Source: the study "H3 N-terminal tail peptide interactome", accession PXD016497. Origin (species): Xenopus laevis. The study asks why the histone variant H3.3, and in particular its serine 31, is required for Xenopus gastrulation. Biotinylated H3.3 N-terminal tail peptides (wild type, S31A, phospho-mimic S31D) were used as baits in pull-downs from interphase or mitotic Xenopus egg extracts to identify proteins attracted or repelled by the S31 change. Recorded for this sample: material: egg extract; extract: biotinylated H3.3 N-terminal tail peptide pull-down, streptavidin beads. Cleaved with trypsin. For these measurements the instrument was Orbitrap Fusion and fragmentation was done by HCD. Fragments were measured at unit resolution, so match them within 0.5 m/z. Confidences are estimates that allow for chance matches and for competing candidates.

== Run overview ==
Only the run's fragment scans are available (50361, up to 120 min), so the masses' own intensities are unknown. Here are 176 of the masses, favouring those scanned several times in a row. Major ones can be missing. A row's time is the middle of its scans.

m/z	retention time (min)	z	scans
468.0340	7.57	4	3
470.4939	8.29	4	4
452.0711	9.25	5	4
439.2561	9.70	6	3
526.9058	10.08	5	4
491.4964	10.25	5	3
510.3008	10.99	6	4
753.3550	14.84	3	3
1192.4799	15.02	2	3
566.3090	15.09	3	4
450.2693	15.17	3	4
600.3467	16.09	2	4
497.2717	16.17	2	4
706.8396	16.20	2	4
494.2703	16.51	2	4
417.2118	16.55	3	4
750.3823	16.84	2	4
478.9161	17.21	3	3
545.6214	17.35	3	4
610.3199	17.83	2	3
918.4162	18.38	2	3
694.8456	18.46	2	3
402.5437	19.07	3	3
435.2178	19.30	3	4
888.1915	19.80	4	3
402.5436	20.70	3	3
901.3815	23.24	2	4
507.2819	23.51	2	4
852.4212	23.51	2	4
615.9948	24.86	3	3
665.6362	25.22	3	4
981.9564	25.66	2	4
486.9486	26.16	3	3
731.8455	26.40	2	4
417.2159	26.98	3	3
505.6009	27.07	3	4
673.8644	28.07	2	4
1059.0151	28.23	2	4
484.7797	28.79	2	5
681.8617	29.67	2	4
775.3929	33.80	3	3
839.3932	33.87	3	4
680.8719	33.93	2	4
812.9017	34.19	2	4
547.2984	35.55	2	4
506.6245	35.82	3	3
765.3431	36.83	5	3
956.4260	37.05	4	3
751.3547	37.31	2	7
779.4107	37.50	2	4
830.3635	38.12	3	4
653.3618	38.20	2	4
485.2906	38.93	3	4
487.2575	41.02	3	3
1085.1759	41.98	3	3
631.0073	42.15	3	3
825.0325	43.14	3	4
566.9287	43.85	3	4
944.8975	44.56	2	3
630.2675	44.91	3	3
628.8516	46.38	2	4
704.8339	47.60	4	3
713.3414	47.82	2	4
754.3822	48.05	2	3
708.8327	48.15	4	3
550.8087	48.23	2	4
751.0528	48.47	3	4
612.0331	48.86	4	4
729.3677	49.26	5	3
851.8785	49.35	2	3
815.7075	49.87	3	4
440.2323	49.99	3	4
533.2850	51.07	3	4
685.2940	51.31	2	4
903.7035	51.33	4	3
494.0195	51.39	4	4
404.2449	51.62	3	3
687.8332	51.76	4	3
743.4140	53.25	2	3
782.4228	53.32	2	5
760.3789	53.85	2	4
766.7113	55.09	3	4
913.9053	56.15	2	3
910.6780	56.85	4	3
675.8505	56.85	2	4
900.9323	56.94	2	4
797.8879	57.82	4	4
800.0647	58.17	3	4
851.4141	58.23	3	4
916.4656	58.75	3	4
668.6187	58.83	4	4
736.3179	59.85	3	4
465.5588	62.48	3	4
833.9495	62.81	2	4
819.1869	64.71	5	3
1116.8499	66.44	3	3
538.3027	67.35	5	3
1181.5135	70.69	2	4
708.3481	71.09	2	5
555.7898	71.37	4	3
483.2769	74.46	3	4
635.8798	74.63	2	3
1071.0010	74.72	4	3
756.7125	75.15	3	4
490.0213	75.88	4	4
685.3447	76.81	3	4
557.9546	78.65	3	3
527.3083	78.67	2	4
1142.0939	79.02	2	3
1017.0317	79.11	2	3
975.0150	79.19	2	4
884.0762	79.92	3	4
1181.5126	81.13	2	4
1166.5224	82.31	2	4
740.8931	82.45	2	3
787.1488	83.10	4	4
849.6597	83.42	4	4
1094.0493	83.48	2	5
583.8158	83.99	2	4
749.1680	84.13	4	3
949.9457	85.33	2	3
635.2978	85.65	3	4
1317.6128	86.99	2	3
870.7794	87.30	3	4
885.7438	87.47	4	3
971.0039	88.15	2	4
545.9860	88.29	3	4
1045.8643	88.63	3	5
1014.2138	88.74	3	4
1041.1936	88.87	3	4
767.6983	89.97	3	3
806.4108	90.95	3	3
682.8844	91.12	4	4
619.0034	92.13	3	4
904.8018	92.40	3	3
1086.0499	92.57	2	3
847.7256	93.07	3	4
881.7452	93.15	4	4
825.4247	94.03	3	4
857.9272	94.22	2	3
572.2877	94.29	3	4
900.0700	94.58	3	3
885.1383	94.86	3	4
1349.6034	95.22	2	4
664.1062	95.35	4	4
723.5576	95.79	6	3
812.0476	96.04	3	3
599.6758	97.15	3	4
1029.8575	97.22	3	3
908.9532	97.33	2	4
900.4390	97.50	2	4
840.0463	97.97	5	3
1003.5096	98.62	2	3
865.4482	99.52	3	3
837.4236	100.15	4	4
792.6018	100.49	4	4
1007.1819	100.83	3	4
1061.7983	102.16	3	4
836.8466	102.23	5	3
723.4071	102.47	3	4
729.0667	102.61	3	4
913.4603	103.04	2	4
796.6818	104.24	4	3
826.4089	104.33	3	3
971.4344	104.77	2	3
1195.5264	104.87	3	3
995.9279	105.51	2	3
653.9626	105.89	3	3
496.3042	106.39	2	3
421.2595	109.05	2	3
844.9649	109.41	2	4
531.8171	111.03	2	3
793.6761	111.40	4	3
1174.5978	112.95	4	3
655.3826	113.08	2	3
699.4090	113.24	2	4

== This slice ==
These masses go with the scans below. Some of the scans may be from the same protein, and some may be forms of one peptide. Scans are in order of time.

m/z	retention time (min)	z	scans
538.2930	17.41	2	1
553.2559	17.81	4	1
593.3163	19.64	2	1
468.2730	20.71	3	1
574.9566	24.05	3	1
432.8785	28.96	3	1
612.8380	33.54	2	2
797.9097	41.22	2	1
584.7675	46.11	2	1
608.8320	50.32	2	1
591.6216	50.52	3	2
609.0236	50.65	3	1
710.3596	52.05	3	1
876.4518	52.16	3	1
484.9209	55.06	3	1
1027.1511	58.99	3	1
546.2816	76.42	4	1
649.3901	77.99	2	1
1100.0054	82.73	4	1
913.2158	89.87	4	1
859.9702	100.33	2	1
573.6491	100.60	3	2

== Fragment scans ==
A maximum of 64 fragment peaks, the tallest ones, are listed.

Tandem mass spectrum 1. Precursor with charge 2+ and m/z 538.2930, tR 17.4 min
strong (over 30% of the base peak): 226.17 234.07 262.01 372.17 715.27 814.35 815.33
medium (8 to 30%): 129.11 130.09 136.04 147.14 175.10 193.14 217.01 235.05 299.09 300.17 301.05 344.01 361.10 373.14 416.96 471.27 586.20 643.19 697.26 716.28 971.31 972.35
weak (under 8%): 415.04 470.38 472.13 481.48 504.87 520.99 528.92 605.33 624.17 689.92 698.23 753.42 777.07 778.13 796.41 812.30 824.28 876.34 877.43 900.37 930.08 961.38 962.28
Peptide: NFVEDVPKK
Certainty: 99%
Other candidates: none
What each peak is:
y1	147.14
a2	234.07
b2	262.01
b3-NH3	344.01
b3	361.10
y3	372.17
y3 13C	373.14
y4	471.27
y5	586.20
y6-H2O	697.26
y6	715.27
y7-H2O	796.41
y7	814.35
y7 13C	815.33
y8	961.38
y8 13C	962.28

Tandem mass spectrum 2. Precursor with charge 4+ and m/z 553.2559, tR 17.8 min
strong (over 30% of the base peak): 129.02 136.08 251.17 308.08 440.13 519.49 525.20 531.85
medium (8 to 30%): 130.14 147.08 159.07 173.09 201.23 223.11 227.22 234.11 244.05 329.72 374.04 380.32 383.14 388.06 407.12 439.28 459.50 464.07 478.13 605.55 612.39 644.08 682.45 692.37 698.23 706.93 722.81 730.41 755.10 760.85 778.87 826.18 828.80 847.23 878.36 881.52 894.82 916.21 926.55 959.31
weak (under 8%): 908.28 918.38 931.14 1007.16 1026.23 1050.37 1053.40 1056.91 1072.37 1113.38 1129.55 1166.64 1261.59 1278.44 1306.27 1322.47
Peptide: not identified

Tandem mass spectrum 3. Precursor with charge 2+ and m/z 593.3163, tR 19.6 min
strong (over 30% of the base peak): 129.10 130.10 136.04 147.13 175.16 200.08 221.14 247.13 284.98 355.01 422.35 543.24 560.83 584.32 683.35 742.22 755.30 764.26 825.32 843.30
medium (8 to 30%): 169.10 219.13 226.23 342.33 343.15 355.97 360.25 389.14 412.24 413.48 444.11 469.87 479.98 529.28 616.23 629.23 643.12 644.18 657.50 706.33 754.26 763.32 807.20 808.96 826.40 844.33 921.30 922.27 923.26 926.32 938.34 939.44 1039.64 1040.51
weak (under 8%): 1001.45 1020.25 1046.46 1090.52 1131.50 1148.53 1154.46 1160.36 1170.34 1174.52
Peptide: GAVDHYVTPVK
Certainty: 99%
Other candidates: none
What each peak is:
b2 or y1-H2O	129.10
immonium Y	136.04
y1	147.13
a3	200.08
y3 or b4	343.15
y7++ or b8++	422.35
y4	444.11
b5 or y8++	479.98
y9++	529.28
y5	543.24
p-H2O++	584.32
b6	643.12
y6	706.33
b7	742.22
b8-H2O	825.32
b8-H2O 13C	826.40
y7 or b8	843.30
b10 or y9-H2O	1039.64
y9-NH3	1040.51

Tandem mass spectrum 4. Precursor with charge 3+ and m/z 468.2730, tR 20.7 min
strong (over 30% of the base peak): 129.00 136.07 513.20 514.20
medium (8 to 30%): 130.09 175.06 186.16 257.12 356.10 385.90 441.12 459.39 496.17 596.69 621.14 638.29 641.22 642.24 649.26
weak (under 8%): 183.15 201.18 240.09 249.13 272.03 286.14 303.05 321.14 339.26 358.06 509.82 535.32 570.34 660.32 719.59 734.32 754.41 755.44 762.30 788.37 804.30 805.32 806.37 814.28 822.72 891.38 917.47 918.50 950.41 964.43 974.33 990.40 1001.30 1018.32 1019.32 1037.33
Peptide: KEDLYIKPIQR
Certainty: 50%
Other candidates: KEDLYLKPIQR 50%
These differ only by I and L, which have the same mass.
What each peak is under the best match:
immonium Y	136.07
y1	175.06
b2-H2O	240.09
y4++	257.12
y2-NH3	286.14
y2	303.05
y5++	321.14
b3-NH3	356.10
y7++	459.39
y4-NH3	496.17
y4	513.20
y4 13C	514.20
y10++	638.29
y5	641.22
b5	649.26
y6	754.41
b6	762.30
y7	917.47

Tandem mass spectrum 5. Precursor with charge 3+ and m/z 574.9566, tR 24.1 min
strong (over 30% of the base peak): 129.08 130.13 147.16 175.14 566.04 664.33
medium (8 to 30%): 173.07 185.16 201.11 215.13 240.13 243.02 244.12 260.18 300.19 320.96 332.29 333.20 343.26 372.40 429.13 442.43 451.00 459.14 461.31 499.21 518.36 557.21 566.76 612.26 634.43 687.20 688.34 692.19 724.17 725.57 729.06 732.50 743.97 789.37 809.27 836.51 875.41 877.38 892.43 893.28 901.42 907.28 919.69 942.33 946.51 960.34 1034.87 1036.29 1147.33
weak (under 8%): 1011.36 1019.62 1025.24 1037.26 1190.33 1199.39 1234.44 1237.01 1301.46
Peptide: KEQDGEGSEVFKELK
Certainty: 99%
Other candidates: none
What each peak is:
y1-H2O	129.08
y1	147.16
b2-H2O	240.13
y2-NH3	243.02
y2	260.18
y4-H2O	499.21
y11++	612.26
y5	664.33
b6	687.20
b13++	732.50
y7	892.43
b9-H2O	942.33
b9	960.34
y9-NH3	1019.62

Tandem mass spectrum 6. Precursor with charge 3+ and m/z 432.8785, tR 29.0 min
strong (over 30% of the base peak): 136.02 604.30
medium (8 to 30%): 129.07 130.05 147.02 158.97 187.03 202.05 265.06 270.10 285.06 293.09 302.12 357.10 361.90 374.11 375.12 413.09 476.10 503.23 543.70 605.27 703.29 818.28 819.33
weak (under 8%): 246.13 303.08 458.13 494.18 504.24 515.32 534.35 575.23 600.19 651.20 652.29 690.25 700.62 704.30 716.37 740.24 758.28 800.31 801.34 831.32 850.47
Peptide: YEWDVTEARK
Certainty: 99%
Other candidates: none
What each peak is:
y1-H2O	129.07
y1-NH3	130.05
immonium Y	136.02
y1	147.02
immonium W	158.97
y5+++	202.05
a2	265.06
y2-H2O	285.06
b2	293.09
y3-NH3	357.10
y3	374.11
y4	503.23
y4 13C	504.24
y5	604.30
y5 13C	605.27
y6	703.29
y6 13C	704.30
y7-H2O	800.31
y7-NH3	801.34
y7	818.28
y7 13C	819.33

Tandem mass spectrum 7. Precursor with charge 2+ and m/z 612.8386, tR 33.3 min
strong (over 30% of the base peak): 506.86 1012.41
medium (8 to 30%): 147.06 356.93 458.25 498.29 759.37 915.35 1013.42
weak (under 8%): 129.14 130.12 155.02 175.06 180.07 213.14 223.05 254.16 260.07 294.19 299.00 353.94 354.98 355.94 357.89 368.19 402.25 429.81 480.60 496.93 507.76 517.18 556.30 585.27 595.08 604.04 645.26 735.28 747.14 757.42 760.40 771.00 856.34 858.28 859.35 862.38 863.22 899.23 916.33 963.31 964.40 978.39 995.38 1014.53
Peptide: [Acetyl]-AVPGVNKDNIR
Certainty: 99%
Other candidates: none
What each peak is:
y1	175.06
b2	213.14
y3	402.25
y7++	429.81
y8++	458.25
y9++	506.86
y4	517.18
y10++	556.30
y5	645.26
y6	759.37
y6 13C	760.40
y8	915.35
y8 13C	916.33
y9-NH3	995.38
y9	1012.41
y9 13C	1013.42

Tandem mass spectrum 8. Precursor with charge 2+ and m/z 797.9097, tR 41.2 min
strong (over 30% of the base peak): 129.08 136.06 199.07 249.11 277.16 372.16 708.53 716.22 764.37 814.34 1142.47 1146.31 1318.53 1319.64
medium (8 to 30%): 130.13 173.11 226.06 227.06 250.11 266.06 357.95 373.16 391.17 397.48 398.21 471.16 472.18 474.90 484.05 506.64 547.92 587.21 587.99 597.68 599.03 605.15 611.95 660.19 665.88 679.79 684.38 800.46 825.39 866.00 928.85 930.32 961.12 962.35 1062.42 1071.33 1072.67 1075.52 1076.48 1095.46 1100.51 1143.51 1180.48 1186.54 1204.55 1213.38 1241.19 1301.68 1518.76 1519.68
Against scan 1, the neutral mass is about 519.23 Da heavier. Recurring here: that scan's y3, y4 and y7.
Peptide: YINENFVEDVPKK
Certainty: 99%
Other candidates: none
What each peak is:
y1-H2O	129.08
a2	249.11
b2	277.16
y3	372.16
b3	391.17
y4	471.16
y4 13C	472.18
y11++	660.19
y12++	716.22
y7	814.34
y9	1075.52
y9 13C	1076.48
y10-H2O	1186.54
y10	1204.55
y11	1318.53
y11 13C	1319.64

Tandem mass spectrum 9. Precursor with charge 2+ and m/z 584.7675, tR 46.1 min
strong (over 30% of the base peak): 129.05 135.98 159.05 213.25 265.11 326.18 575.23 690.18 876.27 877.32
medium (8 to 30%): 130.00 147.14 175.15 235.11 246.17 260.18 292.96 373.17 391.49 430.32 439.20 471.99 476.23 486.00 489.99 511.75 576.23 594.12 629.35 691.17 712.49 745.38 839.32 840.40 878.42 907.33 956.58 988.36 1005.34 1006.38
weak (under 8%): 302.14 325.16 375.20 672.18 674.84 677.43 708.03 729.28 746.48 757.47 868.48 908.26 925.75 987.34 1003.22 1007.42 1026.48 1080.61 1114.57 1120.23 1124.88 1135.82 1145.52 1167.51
Against scan 6, the neutral mass is about 128.09 Da lighter. The peaks in common include scan 6's b2. Moved by the same mass: scan 6's y3 to 246.17 (y2 here), y4 to 375.20 (y3 here), y5 to 476.23 (y4 here), y6 to 575.23 (y5 here), y7 to 690.18 (y6 here).
Peptide: YEWDVTEAR
Certainty: 99%
Other candidates: none
What each peak is:
immonium W	159.05
y1	175.15
y2	246.17
a2	265.11
b2	292.96
y3	375.20
y4	476.23
y5	575.23
y5 13C	576.23
b4	594.12
y6-H2O	672.18
y6	690.18
y6 13C	691.17
y7	876.27
y7 13C	877.32
y8-H2O	987.34
y8-NH3	988.36
y8	1005.34
y8 13C	1006.38

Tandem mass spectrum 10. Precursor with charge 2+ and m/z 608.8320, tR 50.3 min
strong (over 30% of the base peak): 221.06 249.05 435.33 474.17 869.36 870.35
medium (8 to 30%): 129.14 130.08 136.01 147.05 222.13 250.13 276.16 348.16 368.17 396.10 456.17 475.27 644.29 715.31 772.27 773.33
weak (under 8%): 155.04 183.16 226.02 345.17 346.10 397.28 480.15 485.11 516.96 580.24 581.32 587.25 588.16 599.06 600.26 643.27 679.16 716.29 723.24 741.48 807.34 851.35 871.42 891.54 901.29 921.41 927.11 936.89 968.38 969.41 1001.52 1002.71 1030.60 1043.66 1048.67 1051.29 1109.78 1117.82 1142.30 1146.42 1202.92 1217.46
Peptide: TFVPGAGLPTEK
Certainty: 99%
Other candidates: none
What each peak is:
y1-H2O	129.14
y1	147.05
a2	221.06
b2	249.05
y2	276.16
b3	348.16
y9++	435.33
y4-H2O	456.17
y4	474.17
y4 13C	475.27
y5	587.25
y6	644.29
y7	715.31
y7 13C	716.29
y8	772.27
y8 13C	773.33
y9-H2O	851.35
y9	869.36
y9 13C	870.35
y10	968.38

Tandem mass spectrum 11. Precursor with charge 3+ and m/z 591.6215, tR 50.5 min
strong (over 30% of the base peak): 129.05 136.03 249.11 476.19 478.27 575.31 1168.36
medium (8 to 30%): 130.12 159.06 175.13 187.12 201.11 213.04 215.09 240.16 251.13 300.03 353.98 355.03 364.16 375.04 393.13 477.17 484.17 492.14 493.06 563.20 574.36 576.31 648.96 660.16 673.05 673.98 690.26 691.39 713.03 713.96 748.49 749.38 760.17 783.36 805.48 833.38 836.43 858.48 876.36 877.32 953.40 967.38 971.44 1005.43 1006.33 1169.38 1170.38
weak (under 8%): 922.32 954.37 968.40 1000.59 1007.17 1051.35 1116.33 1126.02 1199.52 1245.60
Compared with scan 9, this peptide measures about 604.32 Da heavier. Recurring here: scan 9's y1, y3, y4, y5, y6, y7 and y8.
Peptide: YLAEKYEWDVTEAR
Certainty: 99%
Other candidates: none
What each peak is:
immonium Y	136.03
immonium W	159.06
y1	175.13
a2	249.11
y3	375.04
y4	476.19
y5	575.31
y5 13C	576.31
y10++	648.96
y6	690.26
y6 13C	691.39
y13++	805.48
y7	876.36
y7 13C	877.32
y8	1005.43
y8 13C	1006.33
y9	1168.36
y9 13C	1169.38

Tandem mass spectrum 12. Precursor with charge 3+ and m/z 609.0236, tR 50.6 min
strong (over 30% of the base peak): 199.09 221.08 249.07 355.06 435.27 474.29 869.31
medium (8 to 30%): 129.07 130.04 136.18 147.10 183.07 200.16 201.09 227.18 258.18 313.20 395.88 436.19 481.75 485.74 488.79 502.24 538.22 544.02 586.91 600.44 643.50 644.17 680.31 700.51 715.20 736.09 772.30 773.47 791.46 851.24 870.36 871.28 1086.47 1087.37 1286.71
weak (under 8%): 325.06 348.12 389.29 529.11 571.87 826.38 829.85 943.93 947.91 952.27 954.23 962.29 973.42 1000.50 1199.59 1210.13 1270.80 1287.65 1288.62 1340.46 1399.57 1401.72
Peptide: unassigned

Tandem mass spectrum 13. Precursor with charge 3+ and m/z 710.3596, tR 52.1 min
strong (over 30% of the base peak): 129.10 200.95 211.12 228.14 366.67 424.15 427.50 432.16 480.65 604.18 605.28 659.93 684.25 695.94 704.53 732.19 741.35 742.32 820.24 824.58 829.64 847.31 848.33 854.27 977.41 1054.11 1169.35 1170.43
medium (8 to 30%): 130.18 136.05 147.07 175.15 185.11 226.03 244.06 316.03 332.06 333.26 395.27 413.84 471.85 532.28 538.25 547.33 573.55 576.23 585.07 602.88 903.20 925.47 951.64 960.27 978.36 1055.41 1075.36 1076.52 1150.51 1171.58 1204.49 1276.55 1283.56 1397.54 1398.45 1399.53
Peptide: ARPFPDGLAEDIDKGDVSAR
Certainty: 99%
Other candidates: none
What each peak is:
y1	175.15
b2 or y2-H2O	228.14
y3-NH3	316.03
y7++	366.67
y8++	424.15
b8++	427.50
y4	432.16
y9++	480.65
y10++	538.25
y5 or y16-H2O+++	547.33
b11-H2O++	576.23
b11++	585.07
y11++	602.88
y6	604.18
y6 13C	605.28
b6	684.25
p-H2O+++	704.53
y7	732.19
b7	741.35
b7 13C	742.32
y16++	829.64
y8	847.31
y8 13C	848.33
b8	854.27
y17++	903.20
b9	925.47
y18++	951.64
y9	960.27
y10	1075.36
b11	1169.35
y11	1204.49
b13	1397.54
b13 13C	1398.45

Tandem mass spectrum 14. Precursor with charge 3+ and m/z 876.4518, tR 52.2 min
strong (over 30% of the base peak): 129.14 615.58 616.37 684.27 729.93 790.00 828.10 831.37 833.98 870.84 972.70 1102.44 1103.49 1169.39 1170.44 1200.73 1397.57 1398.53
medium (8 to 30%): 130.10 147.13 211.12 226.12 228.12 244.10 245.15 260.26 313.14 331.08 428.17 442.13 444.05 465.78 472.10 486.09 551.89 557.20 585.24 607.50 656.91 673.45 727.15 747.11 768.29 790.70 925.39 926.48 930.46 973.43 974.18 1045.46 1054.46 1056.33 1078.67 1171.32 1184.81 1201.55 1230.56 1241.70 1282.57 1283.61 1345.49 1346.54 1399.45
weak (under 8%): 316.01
Against scan 13, this peptide measures about 498.28 Da heavier. Shared peaks include scan 13's b6, b9, b11, b11++ and b13. Shifted by that mass, divided by the ion's charge: scan 13's y4 to 930.46 (y8 here), y6 to 1102.44 (y10 here), y7 to 1230.56 (y11 here), y8 to 1345.49 (y12 here), y9++ to 729.93 (y13++ here).
Peptide: ARPFPDGLAEDIDKGDVSARQELK
Certainty: 99%
Other candidates: none
What each peak is:
y1	147.13
b2-NH3	211.12
b2	228.12
y2	260.26
y8++	465.78
b4	472.10
y10++	551.89
b11++	585.24
y12++ or y5	673.45
b6	684.27
y13++	729.93
b21+++	747.11
b22+++	790.00
b23+++	828.10
y7	831.37
b9	925.39
y8	930.46
y18++	972.70
y9	1045.46
b10	1054.46
b20++	1056.33
y20++	1078.67
y10	1102.44
y10 13C	1103.49
b11	1169.39
b11 13C	1170.44
b22++	1184.81
y22++	1200.73
y11	1230.56
b12	1282.57
b12 13C	1283.61
y12	1345.49
y12 13C	1346.54
b13	1397.57

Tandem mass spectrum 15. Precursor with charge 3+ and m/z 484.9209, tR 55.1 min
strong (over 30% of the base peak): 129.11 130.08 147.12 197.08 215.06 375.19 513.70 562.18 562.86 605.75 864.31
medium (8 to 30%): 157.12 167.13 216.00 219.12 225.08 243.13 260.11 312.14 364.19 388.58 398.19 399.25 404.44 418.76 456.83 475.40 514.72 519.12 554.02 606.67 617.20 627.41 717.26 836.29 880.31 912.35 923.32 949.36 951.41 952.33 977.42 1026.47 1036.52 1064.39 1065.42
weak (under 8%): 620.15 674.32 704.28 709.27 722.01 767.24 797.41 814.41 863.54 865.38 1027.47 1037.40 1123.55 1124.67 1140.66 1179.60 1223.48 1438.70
Peptide: ELSPNDRFSFLK
Certainty: 99%
Other candidates: none
What each peak is:
y1-H2O	129.11
y1	147.12
a2	215.06
b2-H2O	225.08
b2	243.13
y2	260.11
b3-H2O	312.14
y9+++	375.19
y6++ or a4	399.25
y10+++	404.44
y7++	456.83
y8++	513.70
y9++	562.18
y10++	605.75
y6	797.41
y7	912.35
y8	1026.47
y8 13C	1027.47
y9	1123.55
y9 13C	1124.67

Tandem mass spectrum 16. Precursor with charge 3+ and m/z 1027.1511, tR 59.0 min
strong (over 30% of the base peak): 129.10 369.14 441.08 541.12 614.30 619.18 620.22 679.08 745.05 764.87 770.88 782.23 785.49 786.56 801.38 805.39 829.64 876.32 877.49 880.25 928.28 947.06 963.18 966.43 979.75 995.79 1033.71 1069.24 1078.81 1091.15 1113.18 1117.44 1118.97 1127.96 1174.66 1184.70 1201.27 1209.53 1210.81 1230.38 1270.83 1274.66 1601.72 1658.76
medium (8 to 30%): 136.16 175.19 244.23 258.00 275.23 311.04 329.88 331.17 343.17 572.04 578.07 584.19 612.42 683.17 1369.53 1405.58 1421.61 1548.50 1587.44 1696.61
Peptide: GQTDGSQAMASSQTAGPGPSSDAIASVSGTVQK via the M+1 peak
Certainty: 90%
Other candidates: none
What each peak is:
y2-NH3	258.00
y2	275.23
b5-H2O	441.08
y6	619.18
b8	745.05
y17++	801.38
y8	805.39
y18++	829.64
y9	876.32
b10	947.06
y21++	979.75
b27++	1230.38
b15	1421.61

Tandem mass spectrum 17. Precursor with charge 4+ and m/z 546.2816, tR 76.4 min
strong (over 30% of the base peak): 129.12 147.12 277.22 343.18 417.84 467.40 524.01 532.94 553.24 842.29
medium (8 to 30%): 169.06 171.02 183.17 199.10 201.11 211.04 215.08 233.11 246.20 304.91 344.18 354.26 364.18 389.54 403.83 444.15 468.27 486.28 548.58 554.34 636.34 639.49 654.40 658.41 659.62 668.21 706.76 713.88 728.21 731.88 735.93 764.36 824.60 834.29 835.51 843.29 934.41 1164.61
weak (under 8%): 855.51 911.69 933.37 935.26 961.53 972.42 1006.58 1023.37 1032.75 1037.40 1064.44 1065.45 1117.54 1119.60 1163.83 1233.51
Peptide: no confident match

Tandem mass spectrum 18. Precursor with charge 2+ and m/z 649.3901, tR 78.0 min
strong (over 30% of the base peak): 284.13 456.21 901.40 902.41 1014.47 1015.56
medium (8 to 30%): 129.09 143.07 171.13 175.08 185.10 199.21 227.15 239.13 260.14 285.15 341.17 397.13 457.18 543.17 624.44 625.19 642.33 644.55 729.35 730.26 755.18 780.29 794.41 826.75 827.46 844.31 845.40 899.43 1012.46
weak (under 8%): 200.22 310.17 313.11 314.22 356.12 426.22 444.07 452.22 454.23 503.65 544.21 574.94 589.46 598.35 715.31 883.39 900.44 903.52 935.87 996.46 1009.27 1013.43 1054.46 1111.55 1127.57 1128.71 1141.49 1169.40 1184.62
Peptide: GIILGDSVSPVIK
Certainty: 99%
Other candidates: none
What each peak is:
y1-H2O	129.09
a2	143.07
b2	171.13
y2	260.14
b3	284.13
y3-H2O	341.17
y7-H2O++	356.12
b4	397.13
a5	426.22
b5	454.23
y4	456.21
y4 13C	457.18
y5	543.17
y5 13C	544.21
y6	642.33
y7	729.35
y8	844.31
y8 13C	845.40
y9-H2O	883.39
y9	901.40
y9 13C	902.41
y10-H2O	996.46
y10	1014.47
y10 13C	1015.56
y11	1127.57

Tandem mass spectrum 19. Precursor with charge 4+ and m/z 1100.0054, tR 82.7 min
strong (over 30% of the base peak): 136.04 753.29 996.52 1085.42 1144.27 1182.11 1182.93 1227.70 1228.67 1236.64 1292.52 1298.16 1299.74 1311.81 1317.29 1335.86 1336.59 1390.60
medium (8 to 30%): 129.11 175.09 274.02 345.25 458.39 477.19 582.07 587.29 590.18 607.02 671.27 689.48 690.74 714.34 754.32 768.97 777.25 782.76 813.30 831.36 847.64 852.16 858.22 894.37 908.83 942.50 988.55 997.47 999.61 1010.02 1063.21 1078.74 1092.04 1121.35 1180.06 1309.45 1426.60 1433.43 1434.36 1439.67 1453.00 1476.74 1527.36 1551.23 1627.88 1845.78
Peptide: no peptide assigned

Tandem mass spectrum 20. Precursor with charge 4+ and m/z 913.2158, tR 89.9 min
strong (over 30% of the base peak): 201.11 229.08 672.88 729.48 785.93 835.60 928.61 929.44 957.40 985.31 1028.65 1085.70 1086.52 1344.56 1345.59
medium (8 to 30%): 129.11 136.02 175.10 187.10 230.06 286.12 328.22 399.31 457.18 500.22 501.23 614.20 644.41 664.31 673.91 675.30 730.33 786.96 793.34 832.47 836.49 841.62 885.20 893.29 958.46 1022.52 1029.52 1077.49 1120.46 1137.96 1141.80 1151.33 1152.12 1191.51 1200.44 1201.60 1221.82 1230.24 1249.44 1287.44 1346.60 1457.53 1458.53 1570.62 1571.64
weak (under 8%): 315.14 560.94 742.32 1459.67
Peptide: VEVETGKDVYAGTMNSISVVLIGSGGESQKNPLDR
Certainty: 99%
Other candidates: none
What each peak is:
immonium Y	136.02
y1	175.10
a2	201.11
b2	229.08
b3	328.22
b4	457.18
y4	500.22
y4 13C	501.23
b10++	560.94
y5	614.20
y12++	644.41
y13++	672.88
b13++	675.30
y14++	729.48
y6	742.32
y15++	785.93
y16++	835.60
b16++	841.62
y17++	885.20
y18++	928.61
y8 or b9	957.40
y19++	985.31
y20++	1028.65
y21++	1085.70
y9	1086.52
b10	1120.46
y22++	1151.33
b11	1191.51
y11	1200.44
y24++	1230.24
y12	1287.44
y13	1344.56
y14	1457.53
y14 13C	1458.53
y15	1570.62
y15 13C	1571.64

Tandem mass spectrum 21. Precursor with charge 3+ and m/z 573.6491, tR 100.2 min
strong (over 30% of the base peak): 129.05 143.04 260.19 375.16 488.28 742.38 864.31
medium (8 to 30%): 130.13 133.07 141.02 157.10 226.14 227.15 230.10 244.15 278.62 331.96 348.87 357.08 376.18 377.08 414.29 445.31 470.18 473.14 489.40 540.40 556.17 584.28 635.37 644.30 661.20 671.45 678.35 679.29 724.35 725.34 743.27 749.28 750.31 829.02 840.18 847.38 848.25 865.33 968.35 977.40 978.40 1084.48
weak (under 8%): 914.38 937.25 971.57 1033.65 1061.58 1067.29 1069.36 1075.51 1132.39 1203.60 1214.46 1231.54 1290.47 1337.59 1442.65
Peptide: GLKEGVSALDNFLDKL
Certainty: 99%
Other candidates: none
What each peak is:
a2	143.04
y2	260.19
y3	375.16
y4-H2O	470.18
y4	488.28
b6	584.28
y5	635.37
b7	671.45
b8-H2O	724.35
b8-H2O 13C	725.34
b8	742.38
b8 13C	743.27
y6	749.28
y6 13C	750.31
y7-NH3	847.38
y7-NH3 13C	848.25
y7	864.31
y7 13C	865.33
y8	977.40
b11	1084.48
a12	1203.60
b12	1231.54
b14-NH3	1442.65

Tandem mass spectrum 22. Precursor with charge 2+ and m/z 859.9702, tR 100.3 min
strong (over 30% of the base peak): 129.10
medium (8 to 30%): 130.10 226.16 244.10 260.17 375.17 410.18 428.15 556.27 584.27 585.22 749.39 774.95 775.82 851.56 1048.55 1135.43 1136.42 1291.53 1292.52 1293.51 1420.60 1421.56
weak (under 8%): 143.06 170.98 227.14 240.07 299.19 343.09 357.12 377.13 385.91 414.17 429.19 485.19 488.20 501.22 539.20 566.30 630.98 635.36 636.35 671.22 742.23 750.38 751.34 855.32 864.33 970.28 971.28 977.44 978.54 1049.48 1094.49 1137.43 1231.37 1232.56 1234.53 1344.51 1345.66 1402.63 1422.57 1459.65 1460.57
The same neutral mass as scan 21, in a different charge state and at about the same time. Shared peaks include that scan's b8, y2, y3, y4, y5, y6, y7 and y8.
Peptide: GLKEGVSALDNFLDKL
Certainty: 99%
Other candidates: none
What each peak is:
a2	143.06
b2	170.98
y2	260.17
b3	299.19
y3-H2O	357.12
y3	375.17
b4-H2O	410.18
b4	428.15
b4 13C	429.19
b5	485.19
y4	488.20
a6	556.27
b6-H2O	566.30
b6	584.27
y5	635.36
b7	671.22
b8	742.23
y6	749.39
y6 13C	750.38
y14++	774.95
b9	855.32
y7	864.33
y8	977.44
y8 13C	978.54
y9	1048.55
y9 13C	1049.48
y10	1135.43
y10 13C	1136.42
y11	1234.53
y12	1291.53
y12 13C	1292.52
b13	1344.51
b13 13C	1345.66
y13-H2O	1402.63
y13	1420.60
y13 13C	1421.56
b14	1459.65
b14 13C	1460.57

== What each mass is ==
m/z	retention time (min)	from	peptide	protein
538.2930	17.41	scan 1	NFVEDVPKK	alox12b.S
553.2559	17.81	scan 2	unassigned	-
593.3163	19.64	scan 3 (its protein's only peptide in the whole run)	GAVDHYVTPVK	mrpl16.S (rests on one peptide)
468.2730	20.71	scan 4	KEDLYIKPIQR (I or L uncertain)	eef2.1.L
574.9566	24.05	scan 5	KEQDGEGSEVFKELK	Protein FAM98A (A0A1L8G7P0)
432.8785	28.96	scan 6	YEWDVTEARK	eef2.1.L
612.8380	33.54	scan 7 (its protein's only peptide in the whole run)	[Acetyl]-AVPGVNKDNIR	srek1ip1.S (rests on one peptide)
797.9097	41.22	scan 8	YINENFVEDVPKK	alox12b.S
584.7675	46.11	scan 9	YEWDVTEAR	eef2.1.L
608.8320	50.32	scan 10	TFVPGAGLPTEK	snrpa1.S
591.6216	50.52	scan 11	YLAEKYEWDVTEAR	eef2.1.L
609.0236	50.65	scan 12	unassigned	-
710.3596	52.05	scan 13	ARPFPDGLAEDIDKGDVSAR	eef2.1.L
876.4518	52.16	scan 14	ARPFPDGLAEDIDKGDVSARQELK	eef2.1.L
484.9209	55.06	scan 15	ELSPNDRFSFLK	alox12b.S
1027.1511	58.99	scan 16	GQTDGSQAMASSQTAGPGPSSDAIASVSGTVQK via the M+1 peak	Mitotic-spindle organizing protein 2B isoform X1 (A0A8J1L360)
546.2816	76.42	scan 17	unassigned	-
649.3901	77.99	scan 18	GIILGDSVSPVIK	alox12b.S
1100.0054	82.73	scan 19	unassigned	-
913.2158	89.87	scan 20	VEVETGKDVYAGTMNSISVVLIGSGGESQKNPLDR	alox12b.S
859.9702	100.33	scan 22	GLKEGVSALDNFLDKL	eef2.1.L
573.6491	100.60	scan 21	GLKEGVSALDNFLDKL	eef2.1.L

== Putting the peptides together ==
- Scans 1, 8, 15, 18 and 20: 5 peptides of Arachidonate 12-lipoxygenase, 12R type S homeolog (alox12b.S, Q5FWK8). These scans cover residues 6-40, 118-130, 164-175 and 617-629 of its 670 residues.
- Scans 4, 6, 9, 11, 13, 14, 21 and 22: 7 peptides of Elongation factor 2 (eef2.1.L, Q7ZXP8). These scans cover residues 439-449, 606-629, 634-648 and 843-858 of its 858 residues.